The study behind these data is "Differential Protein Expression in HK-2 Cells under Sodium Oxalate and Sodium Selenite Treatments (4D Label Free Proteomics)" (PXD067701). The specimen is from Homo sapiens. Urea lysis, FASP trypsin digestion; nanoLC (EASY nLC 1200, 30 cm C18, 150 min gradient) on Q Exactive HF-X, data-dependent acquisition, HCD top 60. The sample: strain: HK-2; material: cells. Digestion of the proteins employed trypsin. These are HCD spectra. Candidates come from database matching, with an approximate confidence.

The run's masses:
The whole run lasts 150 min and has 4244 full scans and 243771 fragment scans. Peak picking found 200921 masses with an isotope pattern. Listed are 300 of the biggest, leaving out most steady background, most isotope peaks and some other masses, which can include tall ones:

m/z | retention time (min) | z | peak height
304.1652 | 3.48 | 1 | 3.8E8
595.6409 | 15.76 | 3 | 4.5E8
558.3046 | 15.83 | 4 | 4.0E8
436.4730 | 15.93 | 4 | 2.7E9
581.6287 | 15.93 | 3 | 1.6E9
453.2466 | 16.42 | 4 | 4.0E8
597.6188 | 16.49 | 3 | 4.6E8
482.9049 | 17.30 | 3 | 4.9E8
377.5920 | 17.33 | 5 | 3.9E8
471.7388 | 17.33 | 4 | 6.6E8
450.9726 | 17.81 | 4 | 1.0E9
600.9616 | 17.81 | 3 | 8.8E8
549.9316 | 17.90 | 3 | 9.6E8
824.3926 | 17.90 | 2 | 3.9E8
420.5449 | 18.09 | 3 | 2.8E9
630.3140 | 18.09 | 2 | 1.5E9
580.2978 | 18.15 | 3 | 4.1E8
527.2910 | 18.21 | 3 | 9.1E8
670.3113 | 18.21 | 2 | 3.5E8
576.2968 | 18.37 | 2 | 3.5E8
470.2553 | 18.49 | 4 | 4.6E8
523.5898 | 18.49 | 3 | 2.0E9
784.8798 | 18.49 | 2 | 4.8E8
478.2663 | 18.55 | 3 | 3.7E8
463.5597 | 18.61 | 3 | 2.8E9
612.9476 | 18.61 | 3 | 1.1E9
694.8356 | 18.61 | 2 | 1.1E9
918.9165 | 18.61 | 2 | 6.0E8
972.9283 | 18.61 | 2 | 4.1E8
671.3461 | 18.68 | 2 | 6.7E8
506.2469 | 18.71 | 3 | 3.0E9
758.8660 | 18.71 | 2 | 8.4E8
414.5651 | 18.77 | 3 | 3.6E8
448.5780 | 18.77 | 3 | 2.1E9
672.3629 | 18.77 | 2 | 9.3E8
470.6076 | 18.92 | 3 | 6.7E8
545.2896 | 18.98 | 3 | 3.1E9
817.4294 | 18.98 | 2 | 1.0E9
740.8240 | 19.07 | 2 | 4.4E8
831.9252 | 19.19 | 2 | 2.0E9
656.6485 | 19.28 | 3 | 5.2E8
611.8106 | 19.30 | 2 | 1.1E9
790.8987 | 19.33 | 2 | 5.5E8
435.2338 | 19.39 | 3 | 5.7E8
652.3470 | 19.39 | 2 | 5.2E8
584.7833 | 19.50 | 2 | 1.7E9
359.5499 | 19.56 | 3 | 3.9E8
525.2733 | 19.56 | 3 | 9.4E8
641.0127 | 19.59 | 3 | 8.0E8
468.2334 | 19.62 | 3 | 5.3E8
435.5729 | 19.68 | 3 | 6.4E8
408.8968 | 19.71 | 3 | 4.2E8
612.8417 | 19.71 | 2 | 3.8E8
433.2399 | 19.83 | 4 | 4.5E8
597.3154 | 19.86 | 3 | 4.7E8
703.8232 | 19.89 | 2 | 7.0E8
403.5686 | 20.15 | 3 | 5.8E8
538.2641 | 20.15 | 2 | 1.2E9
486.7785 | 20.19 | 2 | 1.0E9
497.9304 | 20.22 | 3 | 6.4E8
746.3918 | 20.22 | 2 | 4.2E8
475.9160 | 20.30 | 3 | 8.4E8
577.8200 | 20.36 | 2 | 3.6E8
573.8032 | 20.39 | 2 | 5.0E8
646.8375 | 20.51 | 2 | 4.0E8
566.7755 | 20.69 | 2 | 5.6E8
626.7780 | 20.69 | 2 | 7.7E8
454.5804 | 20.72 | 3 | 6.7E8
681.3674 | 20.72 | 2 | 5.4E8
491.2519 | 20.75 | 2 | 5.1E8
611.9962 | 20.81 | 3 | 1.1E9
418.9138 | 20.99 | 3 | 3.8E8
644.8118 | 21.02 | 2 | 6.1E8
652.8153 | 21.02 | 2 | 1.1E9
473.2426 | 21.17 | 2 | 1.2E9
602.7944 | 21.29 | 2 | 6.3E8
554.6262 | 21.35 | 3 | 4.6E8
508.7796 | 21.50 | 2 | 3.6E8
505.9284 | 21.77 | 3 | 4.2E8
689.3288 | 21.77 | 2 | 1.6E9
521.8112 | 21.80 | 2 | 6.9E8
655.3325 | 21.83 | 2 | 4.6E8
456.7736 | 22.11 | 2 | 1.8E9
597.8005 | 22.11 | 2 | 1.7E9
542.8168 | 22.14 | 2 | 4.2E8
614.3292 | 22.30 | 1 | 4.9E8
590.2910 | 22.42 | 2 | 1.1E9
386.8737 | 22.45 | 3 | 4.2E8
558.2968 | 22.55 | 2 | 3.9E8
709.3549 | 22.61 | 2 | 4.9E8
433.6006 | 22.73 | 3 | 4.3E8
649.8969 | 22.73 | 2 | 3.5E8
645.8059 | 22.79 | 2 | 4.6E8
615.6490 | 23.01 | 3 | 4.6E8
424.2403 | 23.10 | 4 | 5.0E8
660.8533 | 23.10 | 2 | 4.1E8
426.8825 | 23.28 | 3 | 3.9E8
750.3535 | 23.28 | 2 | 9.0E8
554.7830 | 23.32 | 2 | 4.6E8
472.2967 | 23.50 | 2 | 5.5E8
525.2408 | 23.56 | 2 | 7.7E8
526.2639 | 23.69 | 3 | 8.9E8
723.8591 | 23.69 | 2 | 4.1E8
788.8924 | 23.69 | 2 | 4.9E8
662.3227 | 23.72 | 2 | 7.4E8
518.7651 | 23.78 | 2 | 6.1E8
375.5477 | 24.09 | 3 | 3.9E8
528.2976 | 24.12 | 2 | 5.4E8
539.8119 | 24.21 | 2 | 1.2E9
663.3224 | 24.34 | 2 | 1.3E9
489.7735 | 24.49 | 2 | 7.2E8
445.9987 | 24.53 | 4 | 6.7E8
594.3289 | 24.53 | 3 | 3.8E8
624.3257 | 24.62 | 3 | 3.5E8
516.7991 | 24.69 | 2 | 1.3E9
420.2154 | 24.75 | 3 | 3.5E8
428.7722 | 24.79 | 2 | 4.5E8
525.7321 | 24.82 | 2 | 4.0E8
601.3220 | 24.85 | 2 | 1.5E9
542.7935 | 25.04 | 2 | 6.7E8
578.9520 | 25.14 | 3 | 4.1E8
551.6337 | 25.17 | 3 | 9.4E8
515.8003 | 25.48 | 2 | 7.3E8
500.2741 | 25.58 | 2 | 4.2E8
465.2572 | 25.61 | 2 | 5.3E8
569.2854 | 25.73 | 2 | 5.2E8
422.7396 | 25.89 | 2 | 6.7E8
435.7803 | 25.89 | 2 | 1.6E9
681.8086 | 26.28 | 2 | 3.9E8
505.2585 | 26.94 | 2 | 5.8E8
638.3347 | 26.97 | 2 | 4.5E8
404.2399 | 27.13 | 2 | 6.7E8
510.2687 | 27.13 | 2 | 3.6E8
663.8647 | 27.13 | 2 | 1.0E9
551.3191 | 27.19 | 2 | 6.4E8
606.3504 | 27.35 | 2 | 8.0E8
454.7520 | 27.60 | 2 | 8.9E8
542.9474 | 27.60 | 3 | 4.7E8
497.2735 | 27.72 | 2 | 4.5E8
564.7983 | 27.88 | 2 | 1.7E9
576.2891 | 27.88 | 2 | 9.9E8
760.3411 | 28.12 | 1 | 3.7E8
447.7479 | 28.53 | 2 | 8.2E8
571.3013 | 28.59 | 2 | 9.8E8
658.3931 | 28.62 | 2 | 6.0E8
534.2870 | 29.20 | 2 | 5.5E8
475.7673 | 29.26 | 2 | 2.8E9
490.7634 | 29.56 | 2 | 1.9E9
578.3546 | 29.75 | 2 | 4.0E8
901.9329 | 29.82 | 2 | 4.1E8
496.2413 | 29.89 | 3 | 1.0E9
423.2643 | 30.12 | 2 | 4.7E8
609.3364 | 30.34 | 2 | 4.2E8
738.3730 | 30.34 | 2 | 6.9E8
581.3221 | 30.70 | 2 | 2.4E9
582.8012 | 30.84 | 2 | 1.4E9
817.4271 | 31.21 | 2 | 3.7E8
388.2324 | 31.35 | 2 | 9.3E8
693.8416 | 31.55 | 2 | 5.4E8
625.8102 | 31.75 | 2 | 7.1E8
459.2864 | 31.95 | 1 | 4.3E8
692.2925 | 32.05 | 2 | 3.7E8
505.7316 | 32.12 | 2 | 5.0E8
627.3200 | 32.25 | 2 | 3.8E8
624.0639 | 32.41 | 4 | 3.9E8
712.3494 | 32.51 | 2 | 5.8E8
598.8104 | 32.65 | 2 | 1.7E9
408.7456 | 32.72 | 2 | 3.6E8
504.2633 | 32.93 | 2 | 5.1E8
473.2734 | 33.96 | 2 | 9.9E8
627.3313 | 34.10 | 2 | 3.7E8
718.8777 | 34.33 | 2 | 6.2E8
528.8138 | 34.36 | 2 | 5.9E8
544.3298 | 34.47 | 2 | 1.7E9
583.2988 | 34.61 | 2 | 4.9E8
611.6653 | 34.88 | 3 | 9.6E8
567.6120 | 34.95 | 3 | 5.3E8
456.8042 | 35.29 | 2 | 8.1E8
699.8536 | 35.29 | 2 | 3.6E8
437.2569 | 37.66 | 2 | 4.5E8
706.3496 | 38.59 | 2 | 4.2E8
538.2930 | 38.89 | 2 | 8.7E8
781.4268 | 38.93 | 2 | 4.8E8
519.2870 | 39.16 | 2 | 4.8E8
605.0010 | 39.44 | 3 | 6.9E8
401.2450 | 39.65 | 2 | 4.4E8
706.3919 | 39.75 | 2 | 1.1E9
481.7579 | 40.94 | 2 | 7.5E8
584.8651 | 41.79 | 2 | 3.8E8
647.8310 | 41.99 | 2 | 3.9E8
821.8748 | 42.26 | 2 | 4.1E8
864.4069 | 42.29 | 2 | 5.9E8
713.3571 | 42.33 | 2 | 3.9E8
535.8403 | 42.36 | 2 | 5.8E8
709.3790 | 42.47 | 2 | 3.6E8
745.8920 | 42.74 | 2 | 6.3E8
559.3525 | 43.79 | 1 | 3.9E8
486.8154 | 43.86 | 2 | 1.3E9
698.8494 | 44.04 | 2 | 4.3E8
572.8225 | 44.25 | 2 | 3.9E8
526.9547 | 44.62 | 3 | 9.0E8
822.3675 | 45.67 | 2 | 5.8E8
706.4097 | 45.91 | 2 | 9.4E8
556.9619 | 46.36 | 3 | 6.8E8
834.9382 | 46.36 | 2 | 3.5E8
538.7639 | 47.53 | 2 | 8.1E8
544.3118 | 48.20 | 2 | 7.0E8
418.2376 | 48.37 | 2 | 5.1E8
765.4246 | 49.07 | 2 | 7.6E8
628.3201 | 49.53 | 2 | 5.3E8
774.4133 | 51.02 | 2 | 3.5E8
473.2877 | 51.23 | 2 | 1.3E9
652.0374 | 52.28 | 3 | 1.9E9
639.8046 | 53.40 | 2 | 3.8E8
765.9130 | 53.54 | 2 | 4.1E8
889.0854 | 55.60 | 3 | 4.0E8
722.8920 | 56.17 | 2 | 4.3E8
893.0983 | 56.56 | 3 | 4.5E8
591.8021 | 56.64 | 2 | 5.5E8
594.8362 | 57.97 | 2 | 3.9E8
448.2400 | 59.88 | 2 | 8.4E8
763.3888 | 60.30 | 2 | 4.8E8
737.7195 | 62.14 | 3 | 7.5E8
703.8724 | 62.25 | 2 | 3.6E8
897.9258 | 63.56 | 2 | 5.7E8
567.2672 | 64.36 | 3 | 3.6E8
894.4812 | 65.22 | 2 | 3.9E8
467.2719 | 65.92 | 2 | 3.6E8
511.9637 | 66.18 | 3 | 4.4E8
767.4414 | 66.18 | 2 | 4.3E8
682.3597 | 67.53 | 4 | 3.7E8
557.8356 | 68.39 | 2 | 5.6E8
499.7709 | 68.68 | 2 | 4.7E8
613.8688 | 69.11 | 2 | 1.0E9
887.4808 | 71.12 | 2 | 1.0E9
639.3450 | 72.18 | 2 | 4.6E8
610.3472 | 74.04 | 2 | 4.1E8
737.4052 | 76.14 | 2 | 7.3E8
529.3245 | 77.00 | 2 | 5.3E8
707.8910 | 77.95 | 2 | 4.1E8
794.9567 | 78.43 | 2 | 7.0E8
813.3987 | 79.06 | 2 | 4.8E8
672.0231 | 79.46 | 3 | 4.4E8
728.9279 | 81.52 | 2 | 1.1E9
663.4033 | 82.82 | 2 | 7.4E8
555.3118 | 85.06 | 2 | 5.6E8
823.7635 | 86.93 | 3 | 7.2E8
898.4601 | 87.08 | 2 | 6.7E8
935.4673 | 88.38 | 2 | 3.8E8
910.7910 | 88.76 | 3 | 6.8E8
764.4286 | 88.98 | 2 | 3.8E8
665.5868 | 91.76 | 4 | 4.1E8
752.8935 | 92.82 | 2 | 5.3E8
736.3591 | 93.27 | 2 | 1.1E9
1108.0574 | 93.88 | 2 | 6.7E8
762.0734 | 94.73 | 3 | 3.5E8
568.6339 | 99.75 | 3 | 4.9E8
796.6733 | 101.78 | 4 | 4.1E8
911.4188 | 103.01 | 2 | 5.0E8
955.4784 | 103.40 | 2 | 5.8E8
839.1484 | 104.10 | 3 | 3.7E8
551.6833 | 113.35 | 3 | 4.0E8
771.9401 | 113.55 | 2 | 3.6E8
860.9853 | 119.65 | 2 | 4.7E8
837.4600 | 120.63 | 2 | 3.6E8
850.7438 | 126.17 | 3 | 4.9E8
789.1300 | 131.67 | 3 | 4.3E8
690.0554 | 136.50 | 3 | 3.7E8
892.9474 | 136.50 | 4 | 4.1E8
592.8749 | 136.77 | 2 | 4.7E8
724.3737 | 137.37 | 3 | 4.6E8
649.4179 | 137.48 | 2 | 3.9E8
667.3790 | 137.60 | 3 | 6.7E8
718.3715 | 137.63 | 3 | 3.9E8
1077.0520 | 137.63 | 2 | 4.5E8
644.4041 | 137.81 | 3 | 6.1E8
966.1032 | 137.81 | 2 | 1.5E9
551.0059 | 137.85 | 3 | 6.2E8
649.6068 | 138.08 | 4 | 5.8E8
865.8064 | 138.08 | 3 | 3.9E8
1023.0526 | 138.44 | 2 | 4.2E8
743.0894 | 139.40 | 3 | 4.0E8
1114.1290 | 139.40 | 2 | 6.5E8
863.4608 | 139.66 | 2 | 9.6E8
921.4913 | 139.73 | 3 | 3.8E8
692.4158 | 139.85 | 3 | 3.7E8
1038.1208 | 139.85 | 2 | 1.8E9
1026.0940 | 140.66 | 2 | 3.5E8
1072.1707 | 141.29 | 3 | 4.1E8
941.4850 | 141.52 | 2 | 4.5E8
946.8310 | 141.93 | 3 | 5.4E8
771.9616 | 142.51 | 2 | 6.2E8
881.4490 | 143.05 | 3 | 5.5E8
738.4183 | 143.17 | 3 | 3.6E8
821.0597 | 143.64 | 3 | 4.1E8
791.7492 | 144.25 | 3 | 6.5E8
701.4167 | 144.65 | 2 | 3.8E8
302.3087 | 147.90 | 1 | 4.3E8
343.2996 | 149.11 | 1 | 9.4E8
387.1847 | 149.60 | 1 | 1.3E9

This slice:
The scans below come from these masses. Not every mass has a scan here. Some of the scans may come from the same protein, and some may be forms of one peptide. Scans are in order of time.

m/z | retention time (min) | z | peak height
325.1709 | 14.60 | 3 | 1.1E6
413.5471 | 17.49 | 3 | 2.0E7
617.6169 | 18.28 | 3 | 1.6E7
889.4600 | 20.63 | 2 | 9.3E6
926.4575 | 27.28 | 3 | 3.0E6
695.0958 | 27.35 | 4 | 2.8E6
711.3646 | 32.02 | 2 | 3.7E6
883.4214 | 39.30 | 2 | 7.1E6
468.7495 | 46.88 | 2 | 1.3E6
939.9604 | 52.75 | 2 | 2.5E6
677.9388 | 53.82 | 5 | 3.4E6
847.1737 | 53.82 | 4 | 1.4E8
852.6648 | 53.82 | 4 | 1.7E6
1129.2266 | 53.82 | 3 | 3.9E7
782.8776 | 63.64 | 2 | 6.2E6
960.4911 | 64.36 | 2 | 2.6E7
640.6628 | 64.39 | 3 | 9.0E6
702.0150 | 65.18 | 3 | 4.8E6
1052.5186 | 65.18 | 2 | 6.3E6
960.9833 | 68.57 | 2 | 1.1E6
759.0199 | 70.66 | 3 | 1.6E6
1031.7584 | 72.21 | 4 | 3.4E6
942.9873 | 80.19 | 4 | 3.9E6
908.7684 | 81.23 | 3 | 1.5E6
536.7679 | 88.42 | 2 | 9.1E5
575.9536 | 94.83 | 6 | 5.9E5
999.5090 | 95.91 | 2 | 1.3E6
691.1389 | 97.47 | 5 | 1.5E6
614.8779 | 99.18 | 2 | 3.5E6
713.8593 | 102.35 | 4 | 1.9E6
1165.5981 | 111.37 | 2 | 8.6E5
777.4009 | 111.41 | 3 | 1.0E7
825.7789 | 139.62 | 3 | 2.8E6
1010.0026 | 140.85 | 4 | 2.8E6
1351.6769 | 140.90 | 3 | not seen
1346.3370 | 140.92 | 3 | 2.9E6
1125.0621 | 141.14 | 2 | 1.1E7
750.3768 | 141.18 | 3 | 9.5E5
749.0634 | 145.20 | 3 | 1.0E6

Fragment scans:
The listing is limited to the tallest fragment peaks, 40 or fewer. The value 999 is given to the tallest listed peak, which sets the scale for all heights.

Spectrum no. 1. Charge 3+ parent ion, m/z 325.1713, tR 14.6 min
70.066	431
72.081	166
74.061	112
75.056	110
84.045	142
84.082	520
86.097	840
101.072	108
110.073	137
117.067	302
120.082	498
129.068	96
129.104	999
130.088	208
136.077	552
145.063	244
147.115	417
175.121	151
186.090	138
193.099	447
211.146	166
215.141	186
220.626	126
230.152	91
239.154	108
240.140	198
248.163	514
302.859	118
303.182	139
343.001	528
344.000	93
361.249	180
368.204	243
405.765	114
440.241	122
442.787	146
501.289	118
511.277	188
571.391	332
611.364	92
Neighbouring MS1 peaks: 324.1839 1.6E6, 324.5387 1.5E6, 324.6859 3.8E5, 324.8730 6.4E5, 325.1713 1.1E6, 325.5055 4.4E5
Proposed peptides:
  GYELAHQR - confident, 98%
Ion assignments: 84.045: immonium E-H2O, 86.097: immonium L/I, 101.072: immonium Q, 110.073: immonium H, 136.077: immonium Y, 175.121: y1, 193.099: a2, 220.626: y3++, 303.182: y2, 368.204: y6-H2O++, 440.241: y3, 511.277: y4

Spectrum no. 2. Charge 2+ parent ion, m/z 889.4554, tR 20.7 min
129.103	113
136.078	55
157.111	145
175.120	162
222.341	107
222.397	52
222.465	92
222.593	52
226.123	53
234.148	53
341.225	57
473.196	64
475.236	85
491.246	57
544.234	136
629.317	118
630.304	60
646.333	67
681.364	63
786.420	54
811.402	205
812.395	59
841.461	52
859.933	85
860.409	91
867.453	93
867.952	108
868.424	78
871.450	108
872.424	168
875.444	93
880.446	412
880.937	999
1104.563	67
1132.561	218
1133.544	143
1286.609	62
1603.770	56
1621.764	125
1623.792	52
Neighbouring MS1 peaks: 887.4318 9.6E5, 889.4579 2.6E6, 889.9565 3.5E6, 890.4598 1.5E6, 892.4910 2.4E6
Proposed peptides:
  RPPFGQGYTQPGPGYR - probable, 85%
Ion assignments: 136.078: immonium Y, 157.111: y1-H2O, 175.120: y1, 475.236: y4-NH3, 629.317: y6-NH3, 646.333: y6, 811.402: y15++, 875.444: y8, 880.446: prec-H2O++, 880.937: prec-NH3++, 1104.563: a10, 1132.561: b10, 1603.770: b15, 1621.764: y15

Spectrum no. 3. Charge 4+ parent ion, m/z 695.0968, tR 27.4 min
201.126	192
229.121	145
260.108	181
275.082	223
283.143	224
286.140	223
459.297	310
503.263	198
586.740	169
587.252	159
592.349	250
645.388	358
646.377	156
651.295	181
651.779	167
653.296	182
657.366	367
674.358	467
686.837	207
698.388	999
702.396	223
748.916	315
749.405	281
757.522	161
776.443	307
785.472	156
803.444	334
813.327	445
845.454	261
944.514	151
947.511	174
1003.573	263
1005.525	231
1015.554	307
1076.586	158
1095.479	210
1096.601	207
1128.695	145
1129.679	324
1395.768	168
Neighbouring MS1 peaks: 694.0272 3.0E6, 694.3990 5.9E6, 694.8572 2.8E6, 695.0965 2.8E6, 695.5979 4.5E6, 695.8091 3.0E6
Proposed peptides:
  ETHGEVC(+57.02)PANWTPDSPTIKPSPAASK - possible, 60%
Ion assignments: 283.143: internal PAN, 592.349: y12++, 653.296: b6, 657.366: y7, 698.388: y14++, 748.916: y15++, 785.472: y8, 813.327: b7, 1095.479: b10, 1395.768: y14

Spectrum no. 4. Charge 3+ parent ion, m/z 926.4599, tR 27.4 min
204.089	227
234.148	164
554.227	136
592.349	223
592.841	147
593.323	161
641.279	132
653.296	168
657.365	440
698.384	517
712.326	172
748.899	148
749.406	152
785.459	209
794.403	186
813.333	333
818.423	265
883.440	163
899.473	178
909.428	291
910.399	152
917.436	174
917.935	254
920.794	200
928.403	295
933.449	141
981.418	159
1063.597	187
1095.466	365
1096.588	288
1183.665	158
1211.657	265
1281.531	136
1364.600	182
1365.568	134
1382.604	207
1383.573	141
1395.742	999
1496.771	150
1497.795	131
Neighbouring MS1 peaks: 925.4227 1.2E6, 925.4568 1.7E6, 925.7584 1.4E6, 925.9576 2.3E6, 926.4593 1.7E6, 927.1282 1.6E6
Proposed peptides:
  ETHGEVC(+57.02)PANWTPDSPTIKPSPAASK - probable, 90%
Ion assignments: 204.089: b4-H2O++, 234.148: y2, 554.227: b5, 592.349: y12++, 641.279: b11++, 653.296: b6, 657.365: y7, 698.384: y14++, 748.899: y15++, 749.406: y15++ isotope, 785.459: y8, 813.333: b7, 883.440: y25+++, 910.399: b8, 920.794: prec-NH3+++, 981.418: b9, 1095.466: b10, 1183.665: y12, 1281.531: b11, 1364.600: b12-H2O, 1365.568: b12-NH3, 1382.604: b12, 1395.742: y14

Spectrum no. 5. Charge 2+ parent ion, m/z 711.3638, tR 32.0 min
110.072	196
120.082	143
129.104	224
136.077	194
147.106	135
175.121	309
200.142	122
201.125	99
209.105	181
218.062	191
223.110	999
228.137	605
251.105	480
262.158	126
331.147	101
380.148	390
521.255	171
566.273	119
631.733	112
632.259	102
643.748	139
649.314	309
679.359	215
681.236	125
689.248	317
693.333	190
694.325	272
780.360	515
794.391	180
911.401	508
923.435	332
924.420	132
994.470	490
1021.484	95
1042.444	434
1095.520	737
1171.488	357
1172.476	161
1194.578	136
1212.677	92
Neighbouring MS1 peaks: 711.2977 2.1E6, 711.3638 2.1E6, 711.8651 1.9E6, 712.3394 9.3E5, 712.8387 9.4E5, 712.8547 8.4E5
Proposed peptides:
  GGIVTAEDLNNYR - confident, 99%
Ion assignments: 136.077: immonium Y, 175.121: y1, 200.142: a3, 228.137: b3, 566.273: y4, 679.359: y5, 794.391: y6, 923.435: y7, 994.470: y8, 1095.520: y9, 1194.578: y10

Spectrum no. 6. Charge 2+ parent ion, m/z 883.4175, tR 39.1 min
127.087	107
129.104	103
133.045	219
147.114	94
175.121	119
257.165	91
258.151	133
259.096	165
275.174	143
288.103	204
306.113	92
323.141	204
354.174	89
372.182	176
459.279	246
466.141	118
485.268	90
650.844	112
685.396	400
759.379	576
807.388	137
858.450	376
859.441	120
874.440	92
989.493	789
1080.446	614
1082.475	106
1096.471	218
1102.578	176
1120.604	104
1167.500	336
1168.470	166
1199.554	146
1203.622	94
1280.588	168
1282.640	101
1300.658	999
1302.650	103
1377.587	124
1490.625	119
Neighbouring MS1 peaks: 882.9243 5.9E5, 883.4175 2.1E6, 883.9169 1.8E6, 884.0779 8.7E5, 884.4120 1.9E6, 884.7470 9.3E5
Proposed peptides:
  SSMC(+57.02)PTIMVGQDGQVR - confident, 99%
Ion assignments: 133.045: immonium C(cam), 175.121: y1, 257.165: y2-NH3, 288.103: b3-H2O, 306.113: b3, 466.141: b4, 650.844: y12++, 759.379: y7, 858.450: y8, 989.493: y9, 1102.578: y10, 1203.622: y11

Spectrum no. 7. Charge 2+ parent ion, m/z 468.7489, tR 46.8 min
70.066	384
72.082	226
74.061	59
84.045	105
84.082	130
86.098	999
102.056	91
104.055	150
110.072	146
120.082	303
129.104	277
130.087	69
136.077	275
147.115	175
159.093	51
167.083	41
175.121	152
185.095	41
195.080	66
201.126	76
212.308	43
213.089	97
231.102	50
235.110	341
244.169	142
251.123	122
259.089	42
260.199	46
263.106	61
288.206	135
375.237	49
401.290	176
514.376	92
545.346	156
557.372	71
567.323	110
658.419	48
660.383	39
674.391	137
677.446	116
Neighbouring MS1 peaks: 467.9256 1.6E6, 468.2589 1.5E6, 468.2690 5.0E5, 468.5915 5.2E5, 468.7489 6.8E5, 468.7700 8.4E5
Proposed peptides:
  DFEGISLR - likely, 80%
Ion assignments: 84.045: immonium E-H2O, 86.098: immonium L/I, 102.056: immonium E, 120.082: immonium F, 175.121: y1, 235.110: a2, 263.106: b2, 288.206: y2, 375.237: y3, 545.346: y5, 674.391: y6

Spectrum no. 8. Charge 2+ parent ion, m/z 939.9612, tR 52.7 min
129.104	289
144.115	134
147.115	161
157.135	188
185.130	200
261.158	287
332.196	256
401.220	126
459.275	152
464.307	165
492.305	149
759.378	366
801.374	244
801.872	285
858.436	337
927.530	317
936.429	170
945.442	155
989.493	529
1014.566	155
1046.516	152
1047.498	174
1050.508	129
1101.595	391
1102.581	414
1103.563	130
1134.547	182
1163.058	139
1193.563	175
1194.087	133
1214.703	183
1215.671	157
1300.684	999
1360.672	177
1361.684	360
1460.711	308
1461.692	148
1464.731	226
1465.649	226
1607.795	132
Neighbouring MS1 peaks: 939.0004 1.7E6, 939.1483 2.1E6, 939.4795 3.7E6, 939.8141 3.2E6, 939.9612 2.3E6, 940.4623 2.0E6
Against scan 6, this peptide measures about 113.09 Da heavier. Shared peaks include scan 6's y7, y9 and y10.
Proposed peptides:
  LSSMC(+57.02)PTIMVGQDGQVR - probable, 90%
Ion assignments: 459.275: y4, 759.378: y7, 989.493: y9, 1102.581: y10, 1300.684: y12, 1460.711: y13

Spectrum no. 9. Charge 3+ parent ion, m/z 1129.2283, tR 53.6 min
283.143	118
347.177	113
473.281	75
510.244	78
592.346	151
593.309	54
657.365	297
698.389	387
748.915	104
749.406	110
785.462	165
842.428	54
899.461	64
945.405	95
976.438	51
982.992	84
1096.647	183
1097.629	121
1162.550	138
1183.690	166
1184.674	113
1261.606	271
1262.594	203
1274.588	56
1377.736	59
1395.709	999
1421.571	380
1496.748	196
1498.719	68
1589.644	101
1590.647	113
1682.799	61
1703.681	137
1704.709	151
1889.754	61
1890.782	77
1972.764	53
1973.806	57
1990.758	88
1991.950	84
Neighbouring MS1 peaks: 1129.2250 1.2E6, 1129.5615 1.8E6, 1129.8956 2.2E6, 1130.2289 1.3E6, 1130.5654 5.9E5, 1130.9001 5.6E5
Against scan 4, the neutral mass is about 608.31 Da heavier. Recurring here: scan 4's y7, y8, y12, y12++, y14++ and y15++. Shifted by that mass: that scan's b5 to 1162.550 (b10 here), b6 to 1261.606 (b11 here).
Proposed peptides:
  AFQYVETHGEVC(+57.02)PANWTPDSPTIKPSPAASK - probable, 90%
Ion assignments: 283.143: internal PAN, 347.177: b3, 473.281: y5, 510.244: b4, 592.346: y12++, 657.365: y7, 698.389: y14++, 748.915: y15++, 785.462: y8, 1096.647: y11, 1162.550: b10, 1183.690: y12, 1261.606: b11, 1377.736: y14-H2O, 1496.748: b27-H2O++

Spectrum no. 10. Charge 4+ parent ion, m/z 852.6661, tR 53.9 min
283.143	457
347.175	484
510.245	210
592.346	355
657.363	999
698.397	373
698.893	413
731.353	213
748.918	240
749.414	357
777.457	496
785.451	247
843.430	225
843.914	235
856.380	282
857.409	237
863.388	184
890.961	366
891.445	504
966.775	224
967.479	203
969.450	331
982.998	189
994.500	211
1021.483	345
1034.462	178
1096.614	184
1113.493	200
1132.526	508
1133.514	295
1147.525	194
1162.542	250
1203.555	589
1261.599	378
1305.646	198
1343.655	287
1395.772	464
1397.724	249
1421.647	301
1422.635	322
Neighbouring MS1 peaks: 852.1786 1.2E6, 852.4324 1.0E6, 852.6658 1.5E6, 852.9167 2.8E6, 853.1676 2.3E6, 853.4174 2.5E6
Proposed peptides:
  AFQYVETHGEVC(+57.02)PANWTPDSPTIKPSPAASK plus a sodium ion in place of a proton (+21.982 Da), site not determined - possible, 40%
Ion assignments: 283.143: internal PAN, 347.175: b3, 510.245: b4, 592.346: y12++, 657.363: y7, 698.397: y14++, 698.893: y14++ isotope, 748.918: y15++, 749.414: y15++ isotope, 785.451: y8, 863.388: b15++, 982.998: y19++, 1395.772: y14

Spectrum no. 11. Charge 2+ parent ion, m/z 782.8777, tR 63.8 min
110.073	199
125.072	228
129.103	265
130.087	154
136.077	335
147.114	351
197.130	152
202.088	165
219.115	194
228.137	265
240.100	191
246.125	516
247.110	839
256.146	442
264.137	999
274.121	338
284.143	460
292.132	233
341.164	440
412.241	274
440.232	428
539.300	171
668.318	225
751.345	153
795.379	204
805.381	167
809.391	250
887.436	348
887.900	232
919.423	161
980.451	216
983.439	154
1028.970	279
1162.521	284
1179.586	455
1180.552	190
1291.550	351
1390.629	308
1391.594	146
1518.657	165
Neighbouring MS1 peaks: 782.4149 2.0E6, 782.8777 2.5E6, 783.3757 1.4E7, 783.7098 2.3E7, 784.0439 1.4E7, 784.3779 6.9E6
Proposed peptides:
  EQQPVLC(+57.02)EVFC(+57.02)R - unlikely, 30%
Ion assignments: 240.100: b2-H2O, 983.439: y7, 1162.521: y9-NH3, 1179.586: y9, 1390.629: b11

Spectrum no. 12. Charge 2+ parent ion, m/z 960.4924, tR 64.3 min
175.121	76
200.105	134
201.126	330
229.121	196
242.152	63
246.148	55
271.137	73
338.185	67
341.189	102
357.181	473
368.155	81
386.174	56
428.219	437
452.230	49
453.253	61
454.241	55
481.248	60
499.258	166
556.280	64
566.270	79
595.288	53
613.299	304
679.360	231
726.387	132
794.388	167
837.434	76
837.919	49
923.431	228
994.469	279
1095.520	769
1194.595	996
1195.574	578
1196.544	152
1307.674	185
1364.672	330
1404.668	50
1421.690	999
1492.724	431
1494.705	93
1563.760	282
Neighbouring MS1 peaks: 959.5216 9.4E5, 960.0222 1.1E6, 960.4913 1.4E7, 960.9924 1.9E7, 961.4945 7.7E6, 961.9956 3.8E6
Compared with scan 5, this peptide measures about 498.26 Da heavier. Shared peaks include that scan's y1, y4, y5, y6, y7, y8, y9 and y10. Shifted by that mass: that scan's b3 to 726.387 (b8 here).
Proposed peptides:
  DIQAAGGIVTAEDLNNYR - confident, 99%
Ion assignments: 175.121: y1, 200.105: internal QA, 201.126: a2, 229.121: b2, 242.152: internal IQ, 338.185: y2, 357.181: b3, 428.219: b4, 452.230: y3, 481.248: b5-H2O, 499.258: b5, 556.280: b6, 566.270: y4, 595.288: b7-H2O, 613.299: b7, 679.360: y5, 726.387: b8, 794.388: y6, 837.434: y16-H2O++, 837.919: y16-NH3++, 923.431: y7, 994.469: y8, 1095.520: y9, 1194.595: y10, 1307.674: y11

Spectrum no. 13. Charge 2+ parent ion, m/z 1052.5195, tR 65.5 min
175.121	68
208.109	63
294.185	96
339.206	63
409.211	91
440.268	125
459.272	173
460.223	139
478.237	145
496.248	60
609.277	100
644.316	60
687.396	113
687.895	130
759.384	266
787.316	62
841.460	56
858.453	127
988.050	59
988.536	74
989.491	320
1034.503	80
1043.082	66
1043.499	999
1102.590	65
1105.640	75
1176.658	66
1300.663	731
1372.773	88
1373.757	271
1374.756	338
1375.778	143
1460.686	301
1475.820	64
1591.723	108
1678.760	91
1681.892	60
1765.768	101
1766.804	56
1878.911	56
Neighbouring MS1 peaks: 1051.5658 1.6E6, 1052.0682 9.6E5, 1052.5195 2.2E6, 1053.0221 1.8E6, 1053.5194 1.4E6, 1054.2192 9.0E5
Against scan 8, this peptide measures about 225.12 Da heavier. Shared peaks include scan 8's y4, y7, y9, y10, y12 and y13.
Proposed peptides:
  QPLSSMC(+57.02)PTIMVGQDGQVR - confident, 99%
Ion assignments: 175.121: y1, 208.109: b2-H2O, 339.206: b3, 409.211: b4-NH3, 459.272: y4, 496.248: b5-NH3, 644.316: b6, 759.384: y7, 787.316: b7-NH3, 858.453: y8, 989.491: y9, 1043.499: prec-H2O++, 1102.590: y10, 1300.663: y12, 1460.686: y13, 1591.723: y14, 1678.760: y15, 1878.911: y17

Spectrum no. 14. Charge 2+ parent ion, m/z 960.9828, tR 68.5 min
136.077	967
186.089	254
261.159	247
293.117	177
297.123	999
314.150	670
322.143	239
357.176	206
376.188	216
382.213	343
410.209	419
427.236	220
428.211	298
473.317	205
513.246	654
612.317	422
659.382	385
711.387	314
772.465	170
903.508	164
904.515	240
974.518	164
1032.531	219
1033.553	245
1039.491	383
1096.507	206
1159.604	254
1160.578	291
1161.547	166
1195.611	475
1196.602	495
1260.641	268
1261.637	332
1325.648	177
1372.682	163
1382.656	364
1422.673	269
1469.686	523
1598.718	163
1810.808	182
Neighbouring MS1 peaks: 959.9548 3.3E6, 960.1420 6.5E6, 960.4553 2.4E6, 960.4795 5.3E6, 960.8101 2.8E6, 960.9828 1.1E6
Proposed peptides: no reliable match

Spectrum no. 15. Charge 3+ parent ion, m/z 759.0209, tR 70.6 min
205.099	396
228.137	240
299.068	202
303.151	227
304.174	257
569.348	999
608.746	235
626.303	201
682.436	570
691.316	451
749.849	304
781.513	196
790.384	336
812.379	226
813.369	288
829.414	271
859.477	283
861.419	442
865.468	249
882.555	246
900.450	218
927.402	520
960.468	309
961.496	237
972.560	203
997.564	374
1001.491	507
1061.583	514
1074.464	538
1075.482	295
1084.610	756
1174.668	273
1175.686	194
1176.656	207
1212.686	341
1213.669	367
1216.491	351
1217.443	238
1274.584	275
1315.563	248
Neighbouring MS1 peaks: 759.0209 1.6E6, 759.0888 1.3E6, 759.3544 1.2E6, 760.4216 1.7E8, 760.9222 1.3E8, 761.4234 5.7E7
Proposed peptides:
  ANEFHDVNC(+57.02)EVVAVSVDSHF - probable, 90%
Ion assignments: 303.151: y2, 608.746: b10++, 691.316: y6, 790.384: y7, 813.369: b7, 861.419: y8, 927.402: b8, 960.468: y9, 1216.491: b10, 1315.563: b11

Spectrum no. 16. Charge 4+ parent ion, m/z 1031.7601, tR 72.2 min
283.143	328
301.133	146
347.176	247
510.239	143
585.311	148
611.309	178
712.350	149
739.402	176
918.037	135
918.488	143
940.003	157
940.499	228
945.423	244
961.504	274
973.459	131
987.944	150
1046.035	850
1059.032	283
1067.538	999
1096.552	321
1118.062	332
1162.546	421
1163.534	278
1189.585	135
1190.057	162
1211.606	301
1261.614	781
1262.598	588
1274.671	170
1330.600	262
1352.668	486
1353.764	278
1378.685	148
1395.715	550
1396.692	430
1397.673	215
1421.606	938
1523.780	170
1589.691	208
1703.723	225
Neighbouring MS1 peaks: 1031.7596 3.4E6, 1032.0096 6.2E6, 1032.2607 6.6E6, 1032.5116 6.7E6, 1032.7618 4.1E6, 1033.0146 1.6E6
Proposed peptides:
  AFQYVETHGEVC(+57.02)PANWTPDSPTIK(+43.01)PSPAASKEYFQK - unlikely, 25%
  AFQYVETHGEVC(+57.02)PANWTPDSPTIKPSPAASK(+43.01)EYFQK - unlikely, 10%
Localization is not certain.
Ion assignments under the best match: 347.176: b3, 510.239: b4, 585.311: y4, 945.423: b16++, 961.504: y17++, 1059.032: y19-NH3++, 1067.538: y19++, 1118.062: y20++, 1352.668: y12, 1421.606: b12, 1523.780: y13, 1589.691: b14, 1703.723: b15

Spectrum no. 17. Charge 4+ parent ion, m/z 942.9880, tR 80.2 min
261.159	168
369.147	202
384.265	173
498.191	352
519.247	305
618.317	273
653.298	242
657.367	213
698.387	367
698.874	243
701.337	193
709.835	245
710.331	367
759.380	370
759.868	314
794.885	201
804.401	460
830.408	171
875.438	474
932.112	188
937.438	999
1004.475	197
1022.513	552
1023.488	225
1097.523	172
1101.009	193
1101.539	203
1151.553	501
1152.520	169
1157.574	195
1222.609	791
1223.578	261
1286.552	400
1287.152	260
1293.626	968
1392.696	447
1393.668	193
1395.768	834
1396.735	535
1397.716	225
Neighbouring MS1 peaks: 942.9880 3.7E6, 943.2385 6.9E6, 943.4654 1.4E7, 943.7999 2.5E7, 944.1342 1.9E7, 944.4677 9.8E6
Proposed peptides:
  LVK(+43.01)AFQYVETHGEVC(+57.02)PANWTPDSPTIKPSPAASK - unlikely, 30%
Ion assignments: 384.265: b3, 657.367: y7, 698.387: y14++, 1293.626: b22++, 1395.768: y14

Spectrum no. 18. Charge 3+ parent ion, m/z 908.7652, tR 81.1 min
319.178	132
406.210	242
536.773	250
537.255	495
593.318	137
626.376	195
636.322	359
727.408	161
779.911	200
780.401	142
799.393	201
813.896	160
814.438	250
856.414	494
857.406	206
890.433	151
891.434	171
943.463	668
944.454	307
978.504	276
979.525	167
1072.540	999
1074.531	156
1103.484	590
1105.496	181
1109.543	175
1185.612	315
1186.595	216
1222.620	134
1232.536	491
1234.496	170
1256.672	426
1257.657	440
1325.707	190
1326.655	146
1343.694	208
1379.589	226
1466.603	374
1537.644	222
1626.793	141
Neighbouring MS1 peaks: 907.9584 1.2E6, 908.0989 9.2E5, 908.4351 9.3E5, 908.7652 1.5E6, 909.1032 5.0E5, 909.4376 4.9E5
Proposed peptides:
  RGEIGLTSEEIGSFEC(+57.02)SGYVM(+15.99)SGSR - probable, 90%
Ion assignments: 319.178: y3, 406.210: y4, 536.773: b10++, 593.318: b11++, 626.376: b6, 727.408: b7, 814.438: b8, 1072.540: b10, 1185.612: b11

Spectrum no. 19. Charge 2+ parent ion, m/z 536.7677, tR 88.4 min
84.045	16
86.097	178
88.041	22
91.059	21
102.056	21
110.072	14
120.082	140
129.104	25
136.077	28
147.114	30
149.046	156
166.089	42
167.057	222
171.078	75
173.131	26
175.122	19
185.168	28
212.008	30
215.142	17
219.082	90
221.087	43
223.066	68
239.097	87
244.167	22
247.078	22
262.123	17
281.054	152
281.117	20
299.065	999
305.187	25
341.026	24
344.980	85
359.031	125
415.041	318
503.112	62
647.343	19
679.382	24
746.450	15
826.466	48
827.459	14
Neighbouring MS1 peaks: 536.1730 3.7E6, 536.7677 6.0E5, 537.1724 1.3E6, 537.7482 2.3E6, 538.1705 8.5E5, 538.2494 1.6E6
Proposed peptides:
  DMFNFLASK - unlikely, 35%
Ion assignments: 86.097: immonium L/I, 88.041: a1, 120.082: immonium F, 129.104: y1-H2O, 147.114: y1, 219.082: a2, 247.078: b2, 305.187: y3, 679.382: y6

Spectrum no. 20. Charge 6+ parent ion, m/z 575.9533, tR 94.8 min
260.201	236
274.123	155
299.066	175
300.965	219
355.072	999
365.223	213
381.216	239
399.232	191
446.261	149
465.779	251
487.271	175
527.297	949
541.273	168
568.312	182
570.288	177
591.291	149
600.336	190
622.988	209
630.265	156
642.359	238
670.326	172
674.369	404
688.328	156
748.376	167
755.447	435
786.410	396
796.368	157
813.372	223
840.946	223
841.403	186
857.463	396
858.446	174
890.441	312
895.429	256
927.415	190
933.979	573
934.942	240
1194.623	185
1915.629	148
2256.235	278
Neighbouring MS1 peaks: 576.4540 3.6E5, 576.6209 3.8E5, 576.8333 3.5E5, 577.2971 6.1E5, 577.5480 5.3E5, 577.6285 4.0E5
Proposed peptides:
  ANEFHDVNC(+57.02)EVVAVSVDSHFSHLAWINTPR - possible, 60%
Ion assignments: 487.271: y4, 600.336: y5, 622.988: y16+++, 786.410: y6, 857.463: y7, 890.441: y15++, 933.979: y16++, 1194.623: y10

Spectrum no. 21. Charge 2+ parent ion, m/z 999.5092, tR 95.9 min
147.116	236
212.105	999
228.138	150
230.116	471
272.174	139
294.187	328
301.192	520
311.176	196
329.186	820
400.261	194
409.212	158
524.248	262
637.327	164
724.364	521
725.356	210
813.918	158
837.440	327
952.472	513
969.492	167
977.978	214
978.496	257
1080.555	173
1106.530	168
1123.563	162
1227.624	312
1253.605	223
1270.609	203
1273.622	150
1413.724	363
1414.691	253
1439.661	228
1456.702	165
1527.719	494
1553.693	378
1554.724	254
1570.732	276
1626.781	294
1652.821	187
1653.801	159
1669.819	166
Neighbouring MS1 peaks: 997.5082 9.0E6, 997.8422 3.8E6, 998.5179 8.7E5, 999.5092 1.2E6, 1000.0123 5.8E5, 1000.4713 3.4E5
Proposed peptides:
  GTAVVNGEFK(+43.01)DLSLDDFK - probable, 90%
Ion assignments: 147.116: y1, 212.105: b3-H2O, 230.116: b3, 294.187: y2, 301.192: a4, 311.176: b4-H2O, 329.186: b4, 409.212: y3, 524.248: y4, 637.327: y5, 724.364: y6, 837.440: y7, 952.472: y8, 1106.530: y9-NH3, 1123.563: y9, 1253.605: y10-NH3, 1270.609: y10, 1439.661: y12-NH3, 1456.702: y12, 1553.693: y13-NH3, 1570.732: y13, 1652.821: y14-NH3, 1669.819: y14

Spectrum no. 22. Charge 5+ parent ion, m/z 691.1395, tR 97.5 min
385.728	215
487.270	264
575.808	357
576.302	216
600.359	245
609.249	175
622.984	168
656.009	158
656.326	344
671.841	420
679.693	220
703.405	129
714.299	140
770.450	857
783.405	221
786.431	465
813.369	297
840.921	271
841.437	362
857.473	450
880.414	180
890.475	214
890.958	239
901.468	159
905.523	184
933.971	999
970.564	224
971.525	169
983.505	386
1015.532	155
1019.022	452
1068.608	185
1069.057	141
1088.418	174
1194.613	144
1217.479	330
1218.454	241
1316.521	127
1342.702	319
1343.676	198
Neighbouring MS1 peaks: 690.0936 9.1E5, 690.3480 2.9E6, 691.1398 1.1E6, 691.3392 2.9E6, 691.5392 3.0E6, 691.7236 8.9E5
Proposed peptides:
  ANEFHDVN(+0.98)C(+57.02)EVVAVSVDSHFSHLAWINTPR - likely, 80%
  AN(+0.98)EFHDVNC(+57.02)EVVAVSVDSHFSHLAWINTPR - unlikely, 10%
Localization is not certain.
Ion assignments under the best match: 487.270: y4, 600.359: y5, 622.984: y16+++, 656.009: y17+++, 679.693: y18+++, 714.299: b6, 783.405: y13++, 786.431: y6, 813.369: b7, 840.921: y14++, 857.473: y7, 880.414: y23+++, 933.971: y16++, 970.564: y8, 983.505: y17++, 1019.022: y18++, 1088.418: b9, 1217.479: b10, 1316.521: b11

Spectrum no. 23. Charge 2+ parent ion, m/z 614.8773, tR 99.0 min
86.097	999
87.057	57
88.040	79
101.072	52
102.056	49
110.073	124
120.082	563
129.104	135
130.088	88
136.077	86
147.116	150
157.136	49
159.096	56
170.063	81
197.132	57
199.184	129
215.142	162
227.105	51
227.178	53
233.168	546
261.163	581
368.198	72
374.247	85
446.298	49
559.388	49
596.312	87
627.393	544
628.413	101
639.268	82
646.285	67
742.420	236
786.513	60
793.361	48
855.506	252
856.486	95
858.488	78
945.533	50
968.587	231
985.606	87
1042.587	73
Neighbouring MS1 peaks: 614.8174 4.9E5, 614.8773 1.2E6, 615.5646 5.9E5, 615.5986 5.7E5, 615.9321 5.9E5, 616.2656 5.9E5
Proposed peptides:
  LFIIDPNGVIK - probable, 90%
Ion assignments: 86.097: immonium L/I, 87.057: immonium N, 88.040: immonium D, 120.082: immonium F, 129.104: y1-H2O, 130.088: y1-NH3, 147.116: y1, 199.184: internal II-CO, 227.178: internal II, 233.168: a2, 261.163: b2, 368.198: internal PNGV, 374.247: b3, 627.393: y6, 742.420: y7, 855.506: y8, 968.587: y9

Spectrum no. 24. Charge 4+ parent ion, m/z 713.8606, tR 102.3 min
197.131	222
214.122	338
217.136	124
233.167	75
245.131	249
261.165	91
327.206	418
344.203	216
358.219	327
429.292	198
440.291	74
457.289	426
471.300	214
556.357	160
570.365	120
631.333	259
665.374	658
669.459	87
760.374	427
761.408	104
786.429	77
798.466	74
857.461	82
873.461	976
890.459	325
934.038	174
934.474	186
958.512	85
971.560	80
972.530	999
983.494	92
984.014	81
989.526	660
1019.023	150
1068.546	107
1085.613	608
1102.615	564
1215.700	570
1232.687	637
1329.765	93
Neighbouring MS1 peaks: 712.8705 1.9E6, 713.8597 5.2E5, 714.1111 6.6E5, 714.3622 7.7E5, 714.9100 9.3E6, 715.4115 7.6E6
Proposed peptides:
  DVNC(+57.02)EVVAVSVDSHFSHLAWINTPR - likely, 65%
Ion assignments: 786.429: y6, 857.461: y7, 890.459: y15++, 983.494: y17++, 1019.023: y18++, 1068.546: y19++

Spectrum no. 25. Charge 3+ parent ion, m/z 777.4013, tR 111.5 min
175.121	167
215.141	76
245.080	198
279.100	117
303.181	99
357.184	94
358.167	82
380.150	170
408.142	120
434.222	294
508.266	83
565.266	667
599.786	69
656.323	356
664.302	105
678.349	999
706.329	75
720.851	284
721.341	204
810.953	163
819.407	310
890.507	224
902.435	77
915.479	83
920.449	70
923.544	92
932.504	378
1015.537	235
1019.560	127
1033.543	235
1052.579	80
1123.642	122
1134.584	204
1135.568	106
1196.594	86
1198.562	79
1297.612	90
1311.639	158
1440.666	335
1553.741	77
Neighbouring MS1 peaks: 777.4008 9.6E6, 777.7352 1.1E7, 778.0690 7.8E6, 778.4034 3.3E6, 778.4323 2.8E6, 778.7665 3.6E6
Proposed peptides:
  IPIHNEDITYDELVLMMQR - confident, 99%
Ion assignments: 175.121: y1, 215.141: internal IT, 245.080: internal ED, 279.100: internal YD, 303.181: y2, 358.167: internal EDI, 380.150: internal TYD, 408.142: internal YDE, 434.222: y3, 508.266: b9-H2O++, 565.266: y4, 656.323: b11++, 678.349: y5, 720.851: b12++, 819.407: b7, 890.507: y7, 915.479: b8-NH3, 932.504: b8, 1015.537: b9-H2O, 1019.560: y8, 1033.543: b9, 1134.584: y9, 1196.594: b10, 1311.639: b11, 1440.666: b12

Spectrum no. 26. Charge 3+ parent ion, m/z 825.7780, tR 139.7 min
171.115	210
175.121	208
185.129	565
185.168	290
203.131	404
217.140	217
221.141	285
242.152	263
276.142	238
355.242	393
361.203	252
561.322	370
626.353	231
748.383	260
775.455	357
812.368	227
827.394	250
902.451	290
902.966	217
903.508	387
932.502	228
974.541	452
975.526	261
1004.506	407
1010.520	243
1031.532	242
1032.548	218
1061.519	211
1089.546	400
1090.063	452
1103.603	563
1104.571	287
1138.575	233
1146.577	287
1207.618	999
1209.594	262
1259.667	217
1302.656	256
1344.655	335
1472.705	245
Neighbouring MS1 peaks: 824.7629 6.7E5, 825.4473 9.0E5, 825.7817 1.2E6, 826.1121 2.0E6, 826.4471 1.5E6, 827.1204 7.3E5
Proposed peptides:
  VLDGAVAVFDASAGVEAQTLTVWR - probable, 90%
Ion assignments: 175.121: y1, 185.168: a2, 242.152: internal AVA, 361.203: y2, 561.322: y4, 626.353: b7, 775.455: y6, 903.508: y7, 974.541: y8, 1010.520: y19++, 1103.603: y9, 1259.667: y11

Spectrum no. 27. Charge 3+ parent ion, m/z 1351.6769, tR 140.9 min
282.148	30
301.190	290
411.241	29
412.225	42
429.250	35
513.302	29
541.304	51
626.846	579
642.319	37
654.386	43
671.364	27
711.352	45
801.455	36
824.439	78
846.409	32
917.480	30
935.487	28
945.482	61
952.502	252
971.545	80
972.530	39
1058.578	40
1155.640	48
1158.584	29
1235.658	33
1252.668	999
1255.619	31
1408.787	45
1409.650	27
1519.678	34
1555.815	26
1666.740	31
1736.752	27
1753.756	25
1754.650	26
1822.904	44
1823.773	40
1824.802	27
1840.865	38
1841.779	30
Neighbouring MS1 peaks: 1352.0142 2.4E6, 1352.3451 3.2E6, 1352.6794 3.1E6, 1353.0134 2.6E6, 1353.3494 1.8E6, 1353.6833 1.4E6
Proposed peptides:
  SPVSGILFNNEM(+15.99)DDFSSPSITNEFGVPPSPANFIQPGK - probable, 90%
Ion assignments: 282.148: internal PPS, 301.190: y3, 411.241: y4-H2O, 412.225: y4-NH3, 429.250: y4, 541.304: b6, 626.846: y12++, 642.319: internal PSITNE, 654.386: b7, 801.455: b8, 971.545: y9, 1058.578: y10, 1155.640: y11, 1158.584: b11, 1235.658: y12-NH3, 1252.668: y12, 1408.787: y14, 1555.815: y15

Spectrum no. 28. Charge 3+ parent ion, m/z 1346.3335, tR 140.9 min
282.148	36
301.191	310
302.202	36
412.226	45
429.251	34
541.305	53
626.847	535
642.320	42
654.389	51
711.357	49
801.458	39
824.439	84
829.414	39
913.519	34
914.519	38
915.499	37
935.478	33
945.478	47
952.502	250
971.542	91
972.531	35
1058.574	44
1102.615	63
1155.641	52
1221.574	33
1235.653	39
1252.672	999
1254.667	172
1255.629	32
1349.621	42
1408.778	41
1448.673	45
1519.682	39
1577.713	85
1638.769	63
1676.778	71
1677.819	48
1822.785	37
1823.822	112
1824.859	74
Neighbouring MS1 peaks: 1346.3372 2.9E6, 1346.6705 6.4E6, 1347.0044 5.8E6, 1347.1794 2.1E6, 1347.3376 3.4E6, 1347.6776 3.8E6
Relative to scan 27, the neutral mass is about 16.03 Da lighter. The peaks in common include scan 27's y3, y4, y9, y10, y11, y12, y12++ and y14.
Proposed peptides:
  SPVSGILFNNEMDDFSSPSITNEFGVPPSPANFIQPGK - probable, 90%
Ion assignments: 282.148: internal PPS, 301.191: y3, 412.226: y4-NH3, 429.251: y4, 541.305: b6, 626.847: y12++, 642.320: internal PSITNE, 654.389: b7, 801.458: b8, 915.499: b9, 971.542: y9, 1058.574: y10, 1155.641: y11, 1235.653: y12-NH3, 1252.672: y12, 1408.778: y14, 1519.682: b14

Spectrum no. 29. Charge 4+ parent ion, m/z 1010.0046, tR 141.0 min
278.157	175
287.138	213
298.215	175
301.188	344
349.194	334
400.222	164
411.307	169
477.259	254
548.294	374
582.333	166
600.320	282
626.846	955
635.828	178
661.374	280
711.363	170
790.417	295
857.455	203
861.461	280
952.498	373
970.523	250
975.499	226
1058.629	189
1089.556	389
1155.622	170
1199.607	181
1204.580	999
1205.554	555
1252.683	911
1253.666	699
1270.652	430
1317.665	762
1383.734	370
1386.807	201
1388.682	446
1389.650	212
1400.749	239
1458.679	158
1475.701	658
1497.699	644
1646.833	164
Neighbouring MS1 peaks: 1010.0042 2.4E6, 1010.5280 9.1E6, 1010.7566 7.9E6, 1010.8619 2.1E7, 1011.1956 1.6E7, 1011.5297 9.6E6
The same neutral mass as scan 28, in a different charge state and at about the same time. Shared peaks include scan 28's y3, y11, y12 and y12++.
Proposed peptides:
  SPVSGILFNNEMDDFSSPSITNEFGVPPSPANFIQPGK - possible, 60%
Ion assignments: 301.188: y3, 626.846: y12++, 857.455: y8-NH3, 1155.622: y11, 1252.683: y12

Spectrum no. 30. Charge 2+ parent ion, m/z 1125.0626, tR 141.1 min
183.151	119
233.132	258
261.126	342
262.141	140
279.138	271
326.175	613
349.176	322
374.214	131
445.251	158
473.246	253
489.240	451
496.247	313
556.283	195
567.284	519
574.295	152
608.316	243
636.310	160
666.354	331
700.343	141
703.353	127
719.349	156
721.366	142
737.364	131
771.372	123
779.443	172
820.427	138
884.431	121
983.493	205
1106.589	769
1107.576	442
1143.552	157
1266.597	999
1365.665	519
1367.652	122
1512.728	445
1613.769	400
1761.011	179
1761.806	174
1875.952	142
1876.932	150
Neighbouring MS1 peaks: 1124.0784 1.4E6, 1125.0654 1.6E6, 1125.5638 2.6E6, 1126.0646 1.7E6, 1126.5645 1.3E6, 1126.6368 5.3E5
Proposed peptides:
  YPLDFTFVC(+57.02)PTEIVAFSDK - confident, 99%
Ion assignments: 233.132: a2, 261.126: b2, 262.141: y2, 326.175: internal PLD, 349.176: y3, 374.214: b3, 473.246: internal PLDF, 489.240: b4, 496.247: y4, 567.284: y5, 574.295: internal PLDFT, 608.316: a5, 636.310: b5, 666.354: y6, 719.349: b6-H2O, 721.366: internal PLDFTF, 737.364: b6, 779.443: y7, 884.431: b7, 983.493: b8, 1106.589: y10, 1143.552: b9, 1266.597: y11, 1365.665: y12, 1512.728: y13

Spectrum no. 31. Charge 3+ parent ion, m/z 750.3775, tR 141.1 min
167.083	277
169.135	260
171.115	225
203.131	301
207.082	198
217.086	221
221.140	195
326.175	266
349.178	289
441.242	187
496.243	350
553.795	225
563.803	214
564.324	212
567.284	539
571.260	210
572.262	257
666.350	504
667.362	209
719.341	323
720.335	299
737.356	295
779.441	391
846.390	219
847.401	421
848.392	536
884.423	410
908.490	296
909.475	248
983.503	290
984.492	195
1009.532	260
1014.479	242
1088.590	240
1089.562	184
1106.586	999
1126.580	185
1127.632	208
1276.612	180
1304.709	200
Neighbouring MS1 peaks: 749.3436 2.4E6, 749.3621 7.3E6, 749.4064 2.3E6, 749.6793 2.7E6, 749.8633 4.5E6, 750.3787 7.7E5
Same neutral mass as scan 30, in a different charge state and at about the same time. The peaks in common include scan 30's b7, b8, y3, y4, y5, y6, y7 and y10.
Proposed peptides:
  YPLDFTFVC(+57.02)PTEIVAFSDK - confident, 99%
Ion assignments: 171.115: internal VA, 326.175: internal PLD, 349.178: y3, 441.242: internal PTEI, 496.243: y4, 553.795: y10++, 567.284: y5, 666.350: y6, 719.341: b6-H2O, 737.356: b6, 779.441: y7, 884.423: b7, 908.490: y8, 983.503: b8, 1009.532: y9, 1088.590: y10-H2O, 1089.562: y10-NH3, 1106.586: y10

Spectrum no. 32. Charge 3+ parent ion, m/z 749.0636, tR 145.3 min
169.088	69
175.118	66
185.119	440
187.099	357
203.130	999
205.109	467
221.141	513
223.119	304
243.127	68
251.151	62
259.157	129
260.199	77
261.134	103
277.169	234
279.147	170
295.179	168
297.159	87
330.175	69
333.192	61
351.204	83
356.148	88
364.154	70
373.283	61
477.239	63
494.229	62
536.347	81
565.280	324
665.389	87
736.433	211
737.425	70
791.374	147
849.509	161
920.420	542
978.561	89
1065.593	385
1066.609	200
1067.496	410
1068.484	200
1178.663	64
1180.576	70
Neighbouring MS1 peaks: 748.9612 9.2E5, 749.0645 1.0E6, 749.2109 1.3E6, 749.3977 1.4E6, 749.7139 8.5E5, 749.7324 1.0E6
Proposed peptides:
  HIQDAPEEFISELAEYLIK - probable, 90%
Ion assignments: 251.151: b2, 260.199: y2, 333.192: y5++, 356.148: internal PEE, 364.154: internal AEY, 373.283: y3, 477.239: internal EFIS, 494.229: b4, 536.347: y4, 565.280: b5, 665.389: y5, 736.433: y6, 791.374: b7, 849.509: y7, 920.420: b8, 978.561: y8, 1065.593: y9, 1067.496: b9, 1178.663: y10, 1180.576: b10

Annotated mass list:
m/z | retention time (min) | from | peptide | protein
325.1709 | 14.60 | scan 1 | GYELAHQR | GGT1 (or a close relative)
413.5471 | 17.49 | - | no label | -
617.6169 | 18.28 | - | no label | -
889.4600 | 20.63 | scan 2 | RPPFGQGYTQPGPGYR | TFG
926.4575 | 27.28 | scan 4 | ETHGEVC(+57.02)PANWTPDSPTIKPSPAASK | PRDX3
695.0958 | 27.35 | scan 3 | ETHGEVC(+57.02)PANWTPDSPTIKPSPAASK (uncertain) | PRDX3, if the peptide is right
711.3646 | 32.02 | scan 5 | GGIVTAEDLNNYR | GGT1 (or a close relative)
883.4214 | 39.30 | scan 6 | SSMC(+57.02)PTIMVGQDGQVR | GGT1 (or a close relative)
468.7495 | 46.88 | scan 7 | DFEGISLR (uncertain) | KMT2A, if the peptide is right
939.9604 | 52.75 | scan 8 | LSSMC(+57.02)PTIMVGQDGQVR | GGT1 (or a close relative)
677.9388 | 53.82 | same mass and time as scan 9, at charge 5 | AFQYVETHGEVC(+57.02)PANWTPDSPTIKPSPAASK | PRDX3
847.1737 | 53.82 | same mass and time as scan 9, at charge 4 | AFQYVETHGEVC(+57.02)PANWTPDSPTIKPSPAASK | PRDX3
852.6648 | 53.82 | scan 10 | AFQYVETHGEVC(+57.02)PANWTPDSPTIKPSPAASK with a sodium ion in place of a proton (+21.982 Da) (unlocalised) (only a guess) | PRDX3, if the peptide is right
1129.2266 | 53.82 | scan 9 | AFQYVETHGEVC(+57.02)PANWTPDSPTIKPSPAASK | PRDX3
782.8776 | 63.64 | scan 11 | EQQPVLC(+57.02)EVFC(+57.02)R (only a guess) | GGT1 (or a close relative), if the peptide is right
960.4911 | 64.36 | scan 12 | DIQAAGGIVTAEDLNNYR | GGT1 (or a close relative)
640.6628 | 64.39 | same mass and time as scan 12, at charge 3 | DIQAAGGIVTAEDLNNYR | GGT1 (or a close relative)
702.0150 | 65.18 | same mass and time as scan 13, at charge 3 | QPLSSMC(+57.02)PTIMVGQDGQVR | GGT1 (or a close relative)
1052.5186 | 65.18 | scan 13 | QPLSSMC(+57.02)PTIMVGQDGQVR | GGT1 (or a close relative)
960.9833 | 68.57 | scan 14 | no label | -
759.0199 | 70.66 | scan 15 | ANEFHDVNC(+57.02)EVVAVSVDSHF | PRDX3
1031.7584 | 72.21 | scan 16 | AFQYVETHGEVC(+57.02)PANWTPDSPTIK(+43.01)PSPAASKEYFQK (only a guess) | PRDX3, if the peptide is right
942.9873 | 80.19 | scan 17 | LVK(+43.01)AFQYVETHGEVC(+57.02)PANWTPDSPTIKPSPAASK (only a guess) | PRDX3, if the peptide is right
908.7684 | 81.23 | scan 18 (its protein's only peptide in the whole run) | RGEIGLTSEEIGSFEC(+57.02)SGYVM(+15.99)SGSR | NKAPL (rests on one peptide)
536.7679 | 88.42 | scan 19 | DMFNFLASK (only a guess) | KMT2A, if the peptide is right
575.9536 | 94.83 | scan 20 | ANEFHDVNC(+57.02)EVVAVSVDSHFSHLAWINTPR (uncertain) | PRDX3, if the peptide is right
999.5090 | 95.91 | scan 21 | GTAVVNGEFK(+43.01)DLSLDDFK | PRDX3
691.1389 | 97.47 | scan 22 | ANEFHDVN(+0.98)C(+57.02)EVVAVSVDSHFSHLAWINTPR (site uncertain) | PRDX3
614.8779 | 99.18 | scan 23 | LFIIDPNGVIK | PRDX3
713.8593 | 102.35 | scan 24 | DVNC(+57.02)EVVAVSVDSHFSHLAWINTPR (uncertain) | PRDX3, if the peptide is right
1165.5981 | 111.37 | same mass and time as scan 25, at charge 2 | IPIHNEDITYDELVLMMQR | TFG
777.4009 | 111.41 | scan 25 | IPIHNEDITYDELVLMMQR | TFG
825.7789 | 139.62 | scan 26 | VLDGAVAVFDASAGVEAQTLTVWR | GFM2
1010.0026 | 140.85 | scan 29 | SPVSGILFNNEMDDFSSPSITNEFGVPPSPANFIQPGK (uncertain) | GGT1, if the peptide is right
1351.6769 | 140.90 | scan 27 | SPVSGILFNNEM(+15.99)DDFSSPSITNEFGVPPSPANFIQPGK | GGT1
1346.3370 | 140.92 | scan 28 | SPVSGILFNNEMDDFSSPSITNEFGVPPSPANFIQPGK | GGT1
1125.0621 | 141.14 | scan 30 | YPLDFTFVC(+57.02)PTEIVAFSDK | PRDX3
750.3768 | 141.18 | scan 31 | YPLDFTFVC(+57.02)PTEIVAFSDK | PRDX3
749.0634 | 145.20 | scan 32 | HIQDAPEEFISELAEYLIK | -

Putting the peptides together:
- Scans 1, 5, 6, 8, 12, 13, 27 and 28: 7 peptides of Glutathione hydrolase 1 proenzyme (GGT1, P19440). These scans cover residues 140-147, 240-257 and 410-466 of its 569 residues. 6 of the peptides could also come from a close relative. Scans 11 and 29 may belong here too.
- Scans 2 and 25: 2 peptides of Protein TFG (TFG, Q92734). These scans cover residues 24-42 and 385-400 of its 400 residues.
- Scans 4, 9, 15, 21, 22, 23, 30 and 31: 7 peptides of Thioredoxin-dependent peroxide reductase, mitochondrial (PRDX3, P30048). These scans cover residues 74-91, 100-148, 186-196 and 218-248 of its 256 residues. Scans 3, 10, 16, 17, 20 and 24 may belong here too.